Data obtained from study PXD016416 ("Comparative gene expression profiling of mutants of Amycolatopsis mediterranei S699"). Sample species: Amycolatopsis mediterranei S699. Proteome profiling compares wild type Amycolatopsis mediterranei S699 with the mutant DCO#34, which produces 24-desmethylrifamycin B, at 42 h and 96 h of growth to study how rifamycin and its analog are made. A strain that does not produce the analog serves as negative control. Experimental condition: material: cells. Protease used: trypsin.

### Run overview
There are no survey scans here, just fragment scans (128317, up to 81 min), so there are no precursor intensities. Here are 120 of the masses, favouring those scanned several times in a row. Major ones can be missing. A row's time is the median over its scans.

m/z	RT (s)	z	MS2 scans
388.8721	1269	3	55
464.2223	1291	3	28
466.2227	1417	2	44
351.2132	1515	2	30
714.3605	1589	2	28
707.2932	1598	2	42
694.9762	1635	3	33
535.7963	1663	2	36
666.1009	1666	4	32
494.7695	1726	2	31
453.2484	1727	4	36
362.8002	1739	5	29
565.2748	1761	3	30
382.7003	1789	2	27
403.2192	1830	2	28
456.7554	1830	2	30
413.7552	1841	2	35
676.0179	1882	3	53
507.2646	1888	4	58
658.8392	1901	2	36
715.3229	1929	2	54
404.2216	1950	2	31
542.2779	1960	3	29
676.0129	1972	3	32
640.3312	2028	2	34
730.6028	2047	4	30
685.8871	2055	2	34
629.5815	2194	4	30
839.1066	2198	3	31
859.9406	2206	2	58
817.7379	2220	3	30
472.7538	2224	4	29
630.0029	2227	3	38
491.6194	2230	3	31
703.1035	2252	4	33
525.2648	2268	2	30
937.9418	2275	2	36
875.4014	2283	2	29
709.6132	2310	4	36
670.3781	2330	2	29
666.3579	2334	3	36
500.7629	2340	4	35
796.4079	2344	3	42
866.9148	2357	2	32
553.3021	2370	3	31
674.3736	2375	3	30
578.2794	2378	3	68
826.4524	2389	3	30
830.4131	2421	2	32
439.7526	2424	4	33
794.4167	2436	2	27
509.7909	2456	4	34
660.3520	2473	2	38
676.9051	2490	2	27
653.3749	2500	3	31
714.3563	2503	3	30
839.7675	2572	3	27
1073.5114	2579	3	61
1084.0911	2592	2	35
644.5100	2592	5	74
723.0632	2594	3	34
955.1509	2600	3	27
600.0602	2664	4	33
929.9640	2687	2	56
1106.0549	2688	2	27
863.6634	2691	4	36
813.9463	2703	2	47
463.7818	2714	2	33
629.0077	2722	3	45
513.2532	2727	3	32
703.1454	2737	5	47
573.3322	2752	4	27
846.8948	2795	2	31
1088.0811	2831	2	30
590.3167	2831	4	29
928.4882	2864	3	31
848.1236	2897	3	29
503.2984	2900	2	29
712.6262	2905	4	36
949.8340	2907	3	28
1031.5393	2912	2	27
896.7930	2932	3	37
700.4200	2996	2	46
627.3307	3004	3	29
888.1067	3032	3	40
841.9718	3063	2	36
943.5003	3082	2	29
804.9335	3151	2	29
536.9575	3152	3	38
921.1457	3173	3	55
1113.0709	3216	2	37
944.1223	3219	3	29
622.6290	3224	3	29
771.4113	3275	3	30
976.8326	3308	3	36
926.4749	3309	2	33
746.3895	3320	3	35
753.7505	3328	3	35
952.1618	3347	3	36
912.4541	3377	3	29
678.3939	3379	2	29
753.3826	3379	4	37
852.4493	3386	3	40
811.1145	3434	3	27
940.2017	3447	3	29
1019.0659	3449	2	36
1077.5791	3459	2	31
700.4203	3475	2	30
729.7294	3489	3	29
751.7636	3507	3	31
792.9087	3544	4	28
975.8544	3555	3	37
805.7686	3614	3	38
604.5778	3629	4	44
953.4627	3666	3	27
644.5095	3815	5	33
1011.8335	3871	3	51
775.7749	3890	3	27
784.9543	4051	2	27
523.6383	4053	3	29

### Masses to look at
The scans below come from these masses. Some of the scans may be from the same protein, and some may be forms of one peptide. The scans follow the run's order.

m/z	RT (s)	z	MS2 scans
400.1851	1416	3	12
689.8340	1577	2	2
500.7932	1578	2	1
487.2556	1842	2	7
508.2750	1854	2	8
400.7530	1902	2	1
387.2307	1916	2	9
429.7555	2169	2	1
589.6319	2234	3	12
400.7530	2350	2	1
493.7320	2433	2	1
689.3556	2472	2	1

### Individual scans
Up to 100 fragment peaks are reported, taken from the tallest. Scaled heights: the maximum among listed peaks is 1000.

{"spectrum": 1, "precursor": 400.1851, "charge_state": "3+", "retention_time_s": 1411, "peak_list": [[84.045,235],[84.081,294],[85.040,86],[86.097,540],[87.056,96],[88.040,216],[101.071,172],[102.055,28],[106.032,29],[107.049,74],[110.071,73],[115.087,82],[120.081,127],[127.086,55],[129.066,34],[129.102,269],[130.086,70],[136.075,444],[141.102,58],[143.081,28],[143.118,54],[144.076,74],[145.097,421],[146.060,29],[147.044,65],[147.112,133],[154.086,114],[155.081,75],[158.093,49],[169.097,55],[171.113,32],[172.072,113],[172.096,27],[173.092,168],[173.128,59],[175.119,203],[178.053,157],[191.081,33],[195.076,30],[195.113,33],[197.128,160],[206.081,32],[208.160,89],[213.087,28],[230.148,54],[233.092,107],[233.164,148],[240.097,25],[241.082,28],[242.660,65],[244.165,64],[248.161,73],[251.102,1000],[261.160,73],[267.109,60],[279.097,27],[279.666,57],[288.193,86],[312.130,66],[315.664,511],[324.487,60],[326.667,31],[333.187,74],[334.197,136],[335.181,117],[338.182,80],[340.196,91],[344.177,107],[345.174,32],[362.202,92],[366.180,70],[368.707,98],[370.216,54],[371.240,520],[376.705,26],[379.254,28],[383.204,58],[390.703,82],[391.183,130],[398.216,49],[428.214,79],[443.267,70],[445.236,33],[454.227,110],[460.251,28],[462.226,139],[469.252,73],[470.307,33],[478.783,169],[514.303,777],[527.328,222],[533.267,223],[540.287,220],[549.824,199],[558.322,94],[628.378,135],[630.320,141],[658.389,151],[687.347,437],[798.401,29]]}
Best candidate: no confident match

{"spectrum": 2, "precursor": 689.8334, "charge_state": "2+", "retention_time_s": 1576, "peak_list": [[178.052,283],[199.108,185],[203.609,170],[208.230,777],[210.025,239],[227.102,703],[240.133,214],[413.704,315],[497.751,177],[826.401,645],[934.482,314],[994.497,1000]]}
Best candidate: SAPEPAPEPAGEAR
Posterior probability: 60%
Source protein: endopeptidase La (RAM_06315, A0A9R0NSC4), if the peptide is right
Assignments: 826.401 is y8; 413.704 is y8++; 994.497 is y10; 497.751 is y10++; 199.108 is PE-CO internal; 227.102 is PE internal

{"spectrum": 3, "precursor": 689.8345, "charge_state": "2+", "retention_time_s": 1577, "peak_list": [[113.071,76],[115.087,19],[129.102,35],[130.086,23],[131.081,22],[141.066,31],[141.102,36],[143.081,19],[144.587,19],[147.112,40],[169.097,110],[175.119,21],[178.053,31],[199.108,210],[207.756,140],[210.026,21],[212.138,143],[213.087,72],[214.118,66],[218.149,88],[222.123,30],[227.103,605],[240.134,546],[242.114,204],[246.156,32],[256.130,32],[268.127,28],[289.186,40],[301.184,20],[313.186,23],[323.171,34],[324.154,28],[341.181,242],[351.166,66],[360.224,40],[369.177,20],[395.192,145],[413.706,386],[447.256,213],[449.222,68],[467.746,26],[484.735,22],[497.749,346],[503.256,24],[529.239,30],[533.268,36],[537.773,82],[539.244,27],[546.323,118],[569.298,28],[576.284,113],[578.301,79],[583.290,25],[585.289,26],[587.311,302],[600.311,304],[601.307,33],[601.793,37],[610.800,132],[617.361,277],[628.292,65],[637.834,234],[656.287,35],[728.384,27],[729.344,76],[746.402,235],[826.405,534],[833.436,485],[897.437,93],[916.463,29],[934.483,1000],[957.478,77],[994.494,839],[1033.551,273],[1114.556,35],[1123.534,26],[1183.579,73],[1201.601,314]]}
Best candidate: SAPEPAPEPAGEAR
Posterior probability: 99%
Source protein: endopeptidase La (RAM_06315, A0A9R0NSC4)
Assignments: 175.119 is y1; 246.156 is y2; 503.256 is y5; 600.311 is y6; 729.344 is y7; 826.405 is y8; 413.706 is y8++; 897.437 is y9; 449.222 is y9++; 994.494 is y10; 497.749 is y10++; 1123.534 is y11; 610.800 is y12++; 256.130 is b3; 583.290 is y6-NH3; 601.793 is y12-H2O++; 141.066 is b2-H2O; 131.081 is a2; 324.154 is PEP internal; 395.192 is APEP internal

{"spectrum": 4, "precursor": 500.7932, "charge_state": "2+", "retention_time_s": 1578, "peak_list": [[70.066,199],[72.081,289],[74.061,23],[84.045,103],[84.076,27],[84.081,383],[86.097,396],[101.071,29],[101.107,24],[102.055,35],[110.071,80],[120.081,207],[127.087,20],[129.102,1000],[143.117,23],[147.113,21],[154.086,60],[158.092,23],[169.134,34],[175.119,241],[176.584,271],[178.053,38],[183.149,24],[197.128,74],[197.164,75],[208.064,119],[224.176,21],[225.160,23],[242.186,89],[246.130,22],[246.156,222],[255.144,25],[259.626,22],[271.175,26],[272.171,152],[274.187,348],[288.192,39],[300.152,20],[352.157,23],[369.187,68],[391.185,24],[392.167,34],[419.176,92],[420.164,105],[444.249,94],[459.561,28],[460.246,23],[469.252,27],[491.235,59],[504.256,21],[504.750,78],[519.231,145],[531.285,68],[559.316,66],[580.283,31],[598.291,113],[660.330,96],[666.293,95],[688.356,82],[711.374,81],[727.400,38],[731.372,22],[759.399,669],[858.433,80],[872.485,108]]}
Best candidate: KIVEAADVR
Posterior probability: 99%
Source protein: endopeptidase La (RAM_06315, A0A9R0NSC4)
Assignments: 175.119 is y1; 274.187 is y2; 460.246 is y4; 531.285 is y5; 660.330 is y6; 759.399 is y7; 872.485 is y8; 242.186 is b2; 727.400 is b7; 158.092 is y1-NH3; 224.176 is b2-H2O; 225.160 is b2-NH3; 101.107 is a1; 72.081 is Imm-V; 84.045 is Imm-E-H2O; 84.081 is Imm-K-NH3; 86.097 is Imm-L/I; 102.055 is Imm-E

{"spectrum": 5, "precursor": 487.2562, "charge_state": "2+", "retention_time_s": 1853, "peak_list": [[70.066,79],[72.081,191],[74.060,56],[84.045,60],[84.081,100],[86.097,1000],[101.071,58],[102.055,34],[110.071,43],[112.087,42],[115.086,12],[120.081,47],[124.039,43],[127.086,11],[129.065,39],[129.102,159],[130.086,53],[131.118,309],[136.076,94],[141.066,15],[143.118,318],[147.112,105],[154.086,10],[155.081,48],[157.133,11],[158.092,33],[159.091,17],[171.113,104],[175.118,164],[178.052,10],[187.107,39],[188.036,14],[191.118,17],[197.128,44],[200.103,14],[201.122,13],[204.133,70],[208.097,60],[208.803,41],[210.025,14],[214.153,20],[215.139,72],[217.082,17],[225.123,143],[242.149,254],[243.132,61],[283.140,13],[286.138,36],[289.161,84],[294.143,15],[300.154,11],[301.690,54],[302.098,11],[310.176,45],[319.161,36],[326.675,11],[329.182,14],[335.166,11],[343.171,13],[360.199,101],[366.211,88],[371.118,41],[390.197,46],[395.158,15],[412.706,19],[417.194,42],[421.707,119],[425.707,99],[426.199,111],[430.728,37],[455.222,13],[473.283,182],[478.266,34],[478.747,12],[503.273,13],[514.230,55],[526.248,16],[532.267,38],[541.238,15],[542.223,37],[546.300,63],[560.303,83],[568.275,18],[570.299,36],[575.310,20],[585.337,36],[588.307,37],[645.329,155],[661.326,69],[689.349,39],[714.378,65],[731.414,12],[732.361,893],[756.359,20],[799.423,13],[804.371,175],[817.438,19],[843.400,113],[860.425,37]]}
Best candidate: LQSGDLAGGR
Posterior probability: 99%
Source protein: endopeptidase La (RAM_06315, A0A9R0NSC4)
Assignments: 175.118 is y1; 289.161 is y3; 360.199 is y4; 473.283 is y5; 588.307 is y6; 645.329 is y7; 732.361 is y8; 860.425 is y9; 242.149 is b2; 329.182 is b3; 158.092 is y1-NH3; 343.171 is y4-NH3; 570.299 is y6-H2O; 843.400 is y9-NH3; 421.707 is y9-H2O++; 225.123 is b2-NH3; 214.153 is a2; 478.747 is parent-NH3++; 129.065 is AG internal; 300.154 is DLA internal; 84.045 is Imm-Q-NH3; 86.097 is Imm-L/I; 101.071 is Imm-Q; 112.087 is Imm-R-NH3
Likely interfering peptide: AVDEGLADGK (2+, m/z 487.74): 147.112 is y1; 171.113 is b2; 204.133 is y2; 286.138 is b3; 319.161 is y3; 390.197 is y4; 560.303 is y6; 689.349 is y7; 804.371 is y8

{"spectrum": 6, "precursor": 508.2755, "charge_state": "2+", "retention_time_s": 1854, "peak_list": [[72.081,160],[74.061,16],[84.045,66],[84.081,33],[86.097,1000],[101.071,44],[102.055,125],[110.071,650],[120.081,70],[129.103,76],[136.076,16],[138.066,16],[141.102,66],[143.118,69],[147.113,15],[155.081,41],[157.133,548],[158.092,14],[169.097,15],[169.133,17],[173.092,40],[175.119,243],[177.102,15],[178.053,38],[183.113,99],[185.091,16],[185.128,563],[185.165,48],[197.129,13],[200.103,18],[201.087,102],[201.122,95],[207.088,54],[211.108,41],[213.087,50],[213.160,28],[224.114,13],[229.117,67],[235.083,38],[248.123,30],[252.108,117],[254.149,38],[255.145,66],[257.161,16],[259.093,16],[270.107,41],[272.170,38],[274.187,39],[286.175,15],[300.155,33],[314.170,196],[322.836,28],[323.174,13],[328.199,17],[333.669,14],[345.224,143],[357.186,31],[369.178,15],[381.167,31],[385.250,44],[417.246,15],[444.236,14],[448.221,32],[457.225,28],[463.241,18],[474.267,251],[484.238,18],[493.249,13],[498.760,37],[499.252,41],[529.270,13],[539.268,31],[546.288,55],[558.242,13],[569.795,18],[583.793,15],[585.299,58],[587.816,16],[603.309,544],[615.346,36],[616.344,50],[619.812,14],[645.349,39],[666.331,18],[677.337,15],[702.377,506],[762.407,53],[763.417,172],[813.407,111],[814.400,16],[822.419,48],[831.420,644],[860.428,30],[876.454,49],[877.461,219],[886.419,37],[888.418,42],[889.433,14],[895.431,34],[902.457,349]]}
Best candidate: LAEVEEAVR
Posterior probability: 99%
Source protein: Aminotransferase (RAM_12395, A0A9R0NUL8)
Assignments: 175.119 is y1; 274.187 is y2; 345.224 is y3; 474.267 is y4; 603.309 is y5; 702.377 is y6; 831.420 is y7; 902.457 is y8; 185.128 is b2; 314.170 is b3; 158.092 is y1-NH3; 257.161 is y2-NH3; 328.199 is y3-NH3; 585.299 is y5-H2O; 813.407 is y7-H2O; 814.400 is y7-NH3; 157.133 is a2; 286.175 is a3; 173.092 is AE-CO internal; 201.087 is AE internal; 201.122 is EV-CO internal; 211.108 is EV-H2O internal; 229.117 is EV internal; 259.093 is EE internal; 300.155 is AEV internal; 72.081 is Imm-V; 84.045 is Imm-E-H2O; 86.097 is Imm-L/I; 102.055 is Imm-E

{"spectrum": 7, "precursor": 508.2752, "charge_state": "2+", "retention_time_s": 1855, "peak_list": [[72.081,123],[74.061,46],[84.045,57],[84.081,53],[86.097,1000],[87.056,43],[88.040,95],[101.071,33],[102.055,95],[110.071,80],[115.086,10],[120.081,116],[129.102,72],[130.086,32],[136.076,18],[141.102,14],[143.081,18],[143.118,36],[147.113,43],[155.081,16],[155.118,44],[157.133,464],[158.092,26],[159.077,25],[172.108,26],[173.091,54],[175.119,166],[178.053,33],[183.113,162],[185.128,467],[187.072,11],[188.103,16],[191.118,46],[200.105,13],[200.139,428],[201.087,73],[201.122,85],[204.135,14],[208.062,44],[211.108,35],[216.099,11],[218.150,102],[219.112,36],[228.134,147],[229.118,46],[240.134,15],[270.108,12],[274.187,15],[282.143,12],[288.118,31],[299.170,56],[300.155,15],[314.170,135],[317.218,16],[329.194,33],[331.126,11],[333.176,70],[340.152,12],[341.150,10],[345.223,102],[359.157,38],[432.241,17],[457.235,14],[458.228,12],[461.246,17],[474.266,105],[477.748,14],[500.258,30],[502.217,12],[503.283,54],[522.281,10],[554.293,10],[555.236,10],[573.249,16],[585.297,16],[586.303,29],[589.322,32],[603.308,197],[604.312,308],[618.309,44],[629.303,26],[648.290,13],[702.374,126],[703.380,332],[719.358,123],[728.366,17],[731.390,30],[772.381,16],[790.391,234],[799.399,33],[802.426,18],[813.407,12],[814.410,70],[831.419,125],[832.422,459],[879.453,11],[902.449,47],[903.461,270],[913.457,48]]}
The same precursor as scan 6 and at about the same time. Recurring here: scan 6's y1, y2, y3, y4, y5, y6, y7 and y8.
Best candidate: LAEVEEAVR
Posterior probability: 99%
Source protein: Aminotransferase (RAM_12395, A0A9R0NUL8)
Assignments: 175.119 is y1; 274.187 is y2; 345.223 is y3; 474.266 is y4; 603.308 is y5; 702.374 is y6; 831.419 is y7; 902.449 is y8; 185.128 is b2; 314.170 is b3; 158.092 is y1-NH3; 457.235 is y4-NH3; 585.297 is y5-H2O; 813.407 is y7-H2O; 157.133 is a2; 282.143 is AEV-H2O internal; 300.155 is AEV internal; 72.081 is Imm-V; 84.045 is Imm-E-H2O; 86.097 is Imm-L/I; 102.055 is Imm-E
Likely interfering peptide: NLATDAVDAK (2+, m/z 509.26): 147.113 is y1; 218.150 is y2; 228.134 is b2; 299.170 is b3; 333.176 is y3; 432.241 is y4; 503.283 is y5; 618.309 is y6; 719.358 is y7; 790.391 is y8

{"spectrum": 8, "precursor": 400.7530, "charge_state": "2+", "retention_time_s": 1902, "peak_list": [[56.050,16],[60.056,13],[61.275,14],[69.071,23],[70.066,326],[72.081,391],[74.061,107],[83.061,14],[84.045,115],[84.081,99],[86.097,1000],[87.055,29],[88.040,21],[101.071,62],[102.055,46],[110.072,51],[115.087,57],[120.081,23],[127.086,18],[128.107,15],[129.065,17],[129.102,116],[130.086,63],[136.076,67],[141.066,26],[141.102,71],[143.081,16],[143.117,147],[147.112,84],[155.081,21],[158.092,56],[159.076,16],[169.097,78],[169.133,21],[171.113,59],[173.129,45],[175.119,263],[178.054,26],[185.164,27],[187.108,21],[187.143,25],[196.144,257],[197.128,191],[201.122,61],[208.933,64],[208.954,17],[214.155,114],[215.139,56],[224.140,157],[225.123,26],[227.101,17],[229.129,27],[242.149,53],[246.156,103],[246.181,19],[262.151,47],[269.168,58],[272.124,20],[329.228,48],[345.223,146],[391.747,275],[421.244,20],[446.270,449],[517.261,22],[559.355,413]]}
Best candidate: QLITVAR
Posterior probability: 99%
Source protein: Fatty acid ABC transporter ATP-binding/permease protein (RAM_26865, A0A9R0P055)
Assignments: 175.119 is y1; 246.156 is y2; 345.223 is y3; 446.270 is y4; 559.355 is y5; 242.149 is b2; 158.092 is y1-NH3; 229.129 is y2-NH3; 224.140 is b2-H2O; 225.123 is b2-NH3; 101.071 is a1; 214.155 is a2; 391.747 is parent-H2O++; 143.117 is VA-CO internal; 171.113 is VA internal; 173.129 is TV-CO internal; 187.143 is IT-CO internal; 197.128 is IT-H2O internal; 201.122 is TV internal; 215.139 is IT internal; 72.081 is Imm-V; 74.061 is Imm-T; 84.045 is Imm-Q-NH3; 86.097 is Imm-L/I

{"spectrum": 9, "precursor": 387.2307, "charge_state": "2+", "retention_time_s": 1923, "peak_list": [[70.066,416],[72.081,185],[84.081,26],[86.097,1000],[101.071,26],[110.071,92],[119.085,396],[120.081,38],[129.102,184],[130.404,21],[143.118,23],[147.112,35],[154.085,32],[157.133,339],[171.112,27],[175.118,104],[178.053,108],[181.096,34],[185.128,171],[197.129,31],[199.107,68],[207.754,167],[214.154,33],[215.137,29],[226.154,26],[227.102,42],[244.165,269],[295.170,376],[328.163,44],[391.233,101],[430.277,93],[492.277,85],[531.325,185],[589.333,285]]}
Best candidate: IAPTFPK
Posterior probability: 99%
Source protein: Aminotransferase (RAM_12395, A0A9R0NUL8)
Assignments: 147.112 is y1; 244.165 is y2; 391.233 is y3; 492.277 is y4; 589.333 is y5; 295.170 is y5++; 185.128 is b2; 129.102 is y1-H2O; 226.154 is y2-H2O; 157.133 is a2; 171.112 is PT-CO internal; 181.096 is PT-H2O internal; 199.107 is PT internal; 70.066 is Imm-P; 84.081 is Imm-K-NH3; 86.097 is Imm-L/I; 120.081 is Imm-F

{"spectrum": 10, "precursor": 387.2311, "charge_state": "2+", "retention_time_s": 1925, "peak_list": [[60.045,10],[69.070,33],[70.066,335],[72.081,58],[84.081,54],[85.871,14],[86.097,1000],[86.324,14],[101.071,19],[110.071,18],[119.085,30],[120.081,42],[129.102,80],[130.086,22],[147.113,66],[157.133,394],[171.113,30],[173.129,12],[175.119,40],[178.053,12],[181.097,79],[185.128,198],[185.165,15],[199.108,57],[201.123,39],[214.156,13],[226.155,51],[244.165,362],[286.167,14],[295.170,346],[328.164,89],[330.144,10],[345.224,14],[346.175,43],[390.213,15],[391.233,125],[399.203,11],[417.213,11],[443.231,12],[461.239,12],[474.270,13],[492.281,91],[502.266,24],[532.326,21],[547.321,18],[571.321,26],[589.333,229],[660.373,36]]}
The same precursor as scan 9 and at about the same time. The peaks in common include that scan's b2, y1, y2, y3, y4, y5 and y5++.
Best candidate: IAPTFPK
Posterior probability: 99%
Source protein: Aminotransferase (RAM_12395, A0A9R0NUL8)
Assignments: 147.113 is y1; 244.165 is y2; 391.233 is y3; 492.281 is y4; 589.333 is y5; 295.170 is y5++; 660.373 is y6; 185.128 is b2; 129.102 is y1-H2O; 130.086 is y1-NH3; 226.155 is y2-H2O; 474.270 is y4-H2O; 571.321 is y5-H2O; 286.167 is y5-H2O++; 157.133 is a2; 171.113 is PT-CO internal; 181.097 is PT-H2O internal; 199.108 is PT internal; 328.164 is PTF-H2O internal; 346.175 is PTF internal; 417.213 is APTF internal; 443.231 is PTFP internal; 70.066 is Imm-P; 84.081 is Imm-K-NH3; 86.097 is Imm-L/I; 120.081 is Imm-F

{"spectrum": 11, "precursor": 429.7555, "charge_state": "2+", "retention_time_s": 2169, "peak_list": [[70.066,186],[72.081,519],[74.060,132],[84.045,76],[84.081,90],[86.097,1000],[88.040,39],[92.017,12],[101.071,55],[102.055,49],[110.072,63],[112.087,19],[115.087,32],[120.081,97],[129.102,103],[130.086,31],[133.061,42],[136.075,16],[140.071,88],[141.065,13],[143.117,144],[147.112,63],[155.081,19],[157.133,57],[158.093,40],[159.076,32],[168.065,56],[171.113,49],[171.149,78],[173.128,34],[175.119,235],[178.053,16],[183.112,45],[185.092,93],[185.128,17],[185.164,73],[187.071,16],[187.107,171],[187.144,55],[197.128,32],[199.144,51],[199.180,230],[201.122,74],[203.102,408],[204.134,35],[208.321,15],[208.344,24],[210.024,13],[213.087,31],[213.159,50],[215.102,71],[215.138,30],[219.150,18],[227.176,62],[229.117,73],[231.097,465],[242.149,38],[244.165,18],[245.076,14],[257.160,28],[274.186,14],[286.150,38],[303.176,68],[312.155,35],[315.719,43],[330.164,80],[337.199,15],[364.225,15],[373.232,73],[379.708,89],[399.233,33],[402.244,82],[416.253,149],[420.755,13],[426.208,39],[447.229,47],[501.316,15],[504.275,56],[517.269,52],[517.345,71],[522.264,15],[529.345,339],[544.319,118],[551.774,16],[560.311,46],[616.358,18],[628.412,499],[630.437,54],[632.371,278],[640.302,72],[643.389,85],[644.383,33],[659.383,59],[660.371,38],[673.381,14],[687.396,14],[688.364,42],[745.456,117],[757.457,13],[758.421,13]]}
Best candidate: TEVLIQR
Posterior probability: 98%
Source protein: Fatty acid ABC transporter ATP-binding/permease protein (RAM_26865, A0A9R0P055)
Assignments: 175.119 is y1; 303.176 is y2; 529.345 is y4; 628.412 is y5; 757.457 is y6; 231.097 is b2; 330.164 is b3; 158.093 is y1-NH3; 286.150 is y2-NH3; 399.233 is y3-NH3; 213.087 is b2-H2O; 312.155 is b3-H2O; 74.060 is a1; 203.102 is a2; 185.164 is VL-CO internal; 199.180 is LI-CO internal; 201.122 is EV-CO internal; 213.159 is VL internal; 227.176 is LI internal; 229.117 is EV internal; 242.149 is IQ internal; 72.081 is Imm-V; 84.045 is Imm-E-H2O; 86.097 is Imm-L/I; 101.071 is Imm-Q; 102.055 is Imm-E; 112.087 is Imm-R-NH3

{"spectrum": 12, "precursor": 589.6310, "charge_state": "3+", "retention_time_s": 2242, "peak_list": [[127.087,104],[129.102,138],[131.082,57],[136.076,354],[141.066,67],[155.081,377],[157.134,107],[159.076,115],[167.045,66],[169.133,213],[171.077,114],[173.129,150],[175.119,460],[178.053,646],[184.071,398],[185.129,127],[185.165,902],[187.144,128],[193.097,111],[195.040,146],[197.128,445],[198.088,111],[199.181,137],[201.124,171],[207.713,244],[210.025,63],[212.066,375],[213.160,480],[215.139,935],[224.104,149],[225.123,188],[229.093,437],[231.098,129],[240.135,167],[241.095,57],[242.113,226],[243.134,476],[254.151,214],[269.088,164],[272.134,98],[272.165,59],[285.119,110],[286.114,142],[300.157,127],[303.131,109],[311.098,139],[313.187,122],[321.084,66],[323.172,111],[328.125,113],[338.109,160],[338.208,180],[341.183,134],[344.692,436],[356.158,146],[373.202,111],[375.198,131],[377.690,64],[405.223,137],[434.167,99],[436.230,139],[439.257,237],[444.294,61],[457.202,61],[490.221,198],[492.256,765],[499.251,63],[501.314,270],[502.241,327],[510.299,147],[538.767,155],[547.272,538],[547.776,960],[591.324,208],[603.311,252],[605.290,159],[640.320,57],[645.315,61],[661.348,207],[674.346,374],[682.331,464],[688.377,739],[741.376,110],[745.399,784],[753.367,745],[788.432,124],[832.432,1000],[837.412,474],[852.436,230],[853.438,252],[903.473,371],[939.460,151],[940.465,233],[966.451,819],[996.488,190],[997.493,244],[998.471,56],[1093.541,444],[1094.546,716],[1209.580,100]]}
Best candidate: unknown
Seems to contain ions of: LVEYALDEAR (2+, m/z 589.81): 175.119 is y1; 213.160 is b2; 375.198 is y3; 603.311 is y5; 674.346 is y6; 837.412 is y7; 966.451 is y8

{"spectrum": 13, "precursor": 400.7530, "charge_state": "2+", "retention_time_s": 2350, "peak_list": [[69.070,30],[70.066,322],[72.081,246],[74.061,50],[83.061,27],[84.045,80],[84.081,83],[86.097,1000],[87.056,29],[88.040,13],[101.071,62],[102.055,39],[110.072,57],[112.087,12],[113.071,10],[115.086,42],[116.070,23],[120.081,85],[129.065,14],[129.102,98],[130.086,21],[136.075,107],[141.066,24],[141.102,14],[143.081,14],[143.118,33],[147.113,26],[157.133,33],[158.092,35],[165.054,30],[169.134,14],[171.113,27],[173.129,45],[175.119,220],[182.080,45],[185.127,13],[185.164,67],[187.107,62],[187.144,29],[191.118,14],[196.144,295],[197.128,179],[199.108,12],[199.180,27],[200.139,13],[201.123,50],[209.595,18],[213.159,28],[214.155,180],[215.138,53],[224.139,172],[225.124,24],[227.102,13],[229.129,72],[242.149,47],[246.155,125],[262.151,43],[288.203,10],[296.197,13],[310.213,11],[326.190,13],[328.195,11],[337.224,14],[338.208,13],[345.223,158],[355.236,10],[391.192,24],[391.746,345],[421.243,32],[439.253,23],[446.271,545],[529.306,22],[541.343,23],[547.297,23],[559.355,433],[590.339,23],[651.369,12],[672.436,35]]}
The same precursor as scan 8, but 7 min later. Shared peaks include that scan's b2, y1, y2, y3, y4 and y5.
Best candidate: QLITVAR
Posterior probability: 99%
Source protein: Fatty acid ABC transporter ATP-binding/permease protein (RAM_26865, A0A9R0P055)
Assignments: 175.119 is y1; 246.155 is y2; 345.223 is y3; 446.271 is y4; 559.355 is y5; 672.436 is y6; 242.149 is b2; 355.236 is b3; 158.092 is y1-NH3; 229.129 is y2-NH3; 328.195 is y3-NH3; 541.343 is y5-H2O; 224.139 is b2-H2O; 225.124 is b2-NH3; 337.224 is b3-H2O; 338.208 is b3-NH3; 439.253 is b4-NH3; 101.071 is a1; 214.155 is a2; 391.746 is parent-H2O++; 143.118 is VA-CO internal; 171.113 is VA internal; 173.129 is TV-CO internal; 187.144 is IT-CO internal; 197.128 is IT-H2O internal; 201.123 is TV internal; 215.138 is IT internal; 72.081 is Imm-V; 74.061 is Imm-T; 84.045 is Imm-Q-NH3; 86.097 is Imm-L/I; 112.087 is Imm-R-NH3

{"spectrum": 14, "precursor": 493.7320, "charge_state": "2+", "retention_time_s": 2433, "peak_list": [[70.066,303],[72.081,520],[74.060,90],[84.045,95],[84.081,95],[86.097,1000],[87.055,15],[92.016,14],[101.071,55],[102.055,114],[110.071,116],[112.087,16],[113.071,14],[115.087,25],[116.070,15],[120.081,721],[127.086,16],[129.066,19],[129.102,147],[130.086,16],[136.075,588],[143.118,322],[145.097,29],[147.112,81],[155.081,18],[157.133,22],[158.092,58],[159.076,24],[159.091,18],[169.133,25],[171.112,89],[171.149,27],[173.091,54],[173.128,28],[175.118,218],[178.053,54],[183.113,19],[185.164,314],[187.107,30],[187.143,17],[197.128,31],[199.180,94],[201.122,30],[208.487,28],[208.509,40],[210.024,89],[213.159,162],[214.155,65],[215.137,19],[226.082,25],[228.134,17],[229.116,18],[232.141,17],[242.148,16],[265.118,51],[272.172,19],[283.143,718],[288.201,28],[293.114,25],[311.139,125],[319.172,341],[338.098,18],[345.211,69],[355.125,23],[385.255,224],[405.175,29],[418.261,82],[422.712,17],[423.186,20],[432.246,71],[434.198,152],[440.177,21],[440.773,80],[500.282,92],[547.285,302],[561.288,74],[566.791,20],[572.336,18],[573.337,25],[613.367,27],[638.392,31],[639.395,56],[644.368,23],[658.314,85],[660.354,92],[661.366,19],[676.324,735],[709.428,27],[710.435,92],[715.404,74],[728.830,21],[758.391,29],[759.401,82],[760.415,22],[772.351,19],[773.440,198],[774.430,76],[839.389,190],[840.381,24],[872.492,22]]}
Best candidate: FYELDSGR
Posterior probability: 99%
Source protein: Fatty acid ABC transporter ATP-binding/permease protein (RAM_26865, A0A9R0P055)
Assignments: 175.118 is y1; 232.141 is y2; 319.172 is y3; 434.198 is y4; 547.285 is y5; 676.324 is y6; 839.389 is y7; 311.139 is b2; 440.177 is b3; 158.092 is y1-NH3; 658.314 is y6-H2O; 283.143 is a2; 201.122 is LD-CO internal; 229.116 is LD internal; 265.118 is YE-CO internal; 293.114 is YE internal; 84.045 is Imm-E-H2O; 86.097 is Imm-L/I; 102.055 is Imm-E; 112.087 is Imm-R-NH3; 120.081 is Imm-F; 136.075 is Imm-Y
Likely interfering peptide: LVIVESPTK (2+, m/z 493.30): 147.112 is y1; 213.159 is b2; 345.211 is y3; 432.246 is y4; 561.288 is y5; 660.354 is y6; 773.440 is y7

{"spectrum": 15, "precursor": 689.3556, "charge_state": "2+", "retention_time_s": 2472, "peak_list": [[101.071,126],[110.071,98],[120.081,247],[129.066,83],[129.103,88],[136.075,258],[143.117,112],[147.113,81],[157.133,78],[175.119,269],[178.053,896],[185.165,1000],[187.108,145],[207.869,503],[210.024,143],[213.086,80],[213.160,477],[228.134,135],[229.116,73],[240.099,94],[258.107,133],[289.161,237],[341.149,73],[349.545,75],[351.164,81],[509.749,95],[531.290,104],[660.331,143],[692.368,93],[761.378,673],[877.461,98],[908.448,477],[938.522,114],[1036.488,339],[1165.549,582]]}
Best candidate: LVEQFTELENR
Posterior probability: 99%
Source protein: Polysaccharide pyruvyl transferase domain-containing protein (RAM_02880, A0A9R0NR35)
Assignments: 175.119 is y1; 289.161 is y2; 531.290 is y4; 660.331 is y5; 761.378 is y6; 908.448 is y7; 1165.549 is y9; 213.160 is b2; 509.749 is y8-H2O++; 185.165 is a2; 229.116 is VE internal; 240.099 is EQ-H2O internal; 258.107 is EQ internal; 101.071 is Imm-Q; 120.081 is Imm-F

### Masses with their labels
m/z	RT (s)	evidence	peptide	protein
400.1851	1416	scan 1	unknown	-
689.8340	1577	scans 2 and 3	SAPEPAPEPAGEAR	endopeptidase La (A0A9R0NSC4)
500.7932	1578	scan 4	KIVEAADVR	endopeptidase La (A0A9R0NSC4)
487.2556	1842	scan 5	LQSGDLAGGR	endopeptidase La (A0A9R0NSC4)
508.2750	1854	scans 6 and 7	LAEVEEAVR	Aminotransferase (A0A9R0NUL8)
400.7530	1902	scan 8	QLITVAR	Fatty acid ABC transporter ATP-binding/permease protein (A0A9R0P055)
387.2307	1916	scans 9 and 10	IAPTFPK	Aminotransferase (A0A9R0NUL8)
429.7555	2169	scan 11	TEVLIQR	Fatty acid ABC transporter ATP-binding/permease protein (A0A9R0P055)
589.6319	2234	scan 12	unknown	-
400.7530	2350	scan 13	QLITVAR	Fatty acid ABC transporter ATP-binding/permease protein (A0A9R0P055)
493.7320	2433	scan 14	FYELDSGR	Fatty acid ABC transporter ATP-binding/permease protein (A0A9R0P055)
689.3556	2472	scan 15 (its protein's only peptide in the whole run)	LVEQFTELENR	Polysaccharide pyruvyl transferase domain-containing protein (A0A9R0NR35) (rests on one peptide)

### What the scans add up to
- Scans 3, 4 and 5: 3 peptides of endopeptidase La (RAM_06315, A0A9R0NSC4). These scans cover residues 13-26, 192-200 and 279-288 of its 368 residues. Scan 2 may belong here too.
- Scans 6, 7, 9 and 10: 2 peptides of Aminotransferase (RAM_12395, A0A9R0NUL8). These scans cover residues 384-399 of its 413 residues.
- Scans 8, 11, 13 and 14: 3 peptides of Fatty acid ABC transporter ATP-binding/permease protein (RAM_26865, A0A9R0P055). These scans cover residues 475-482, 569-575 and 597-603 of its 670 residues.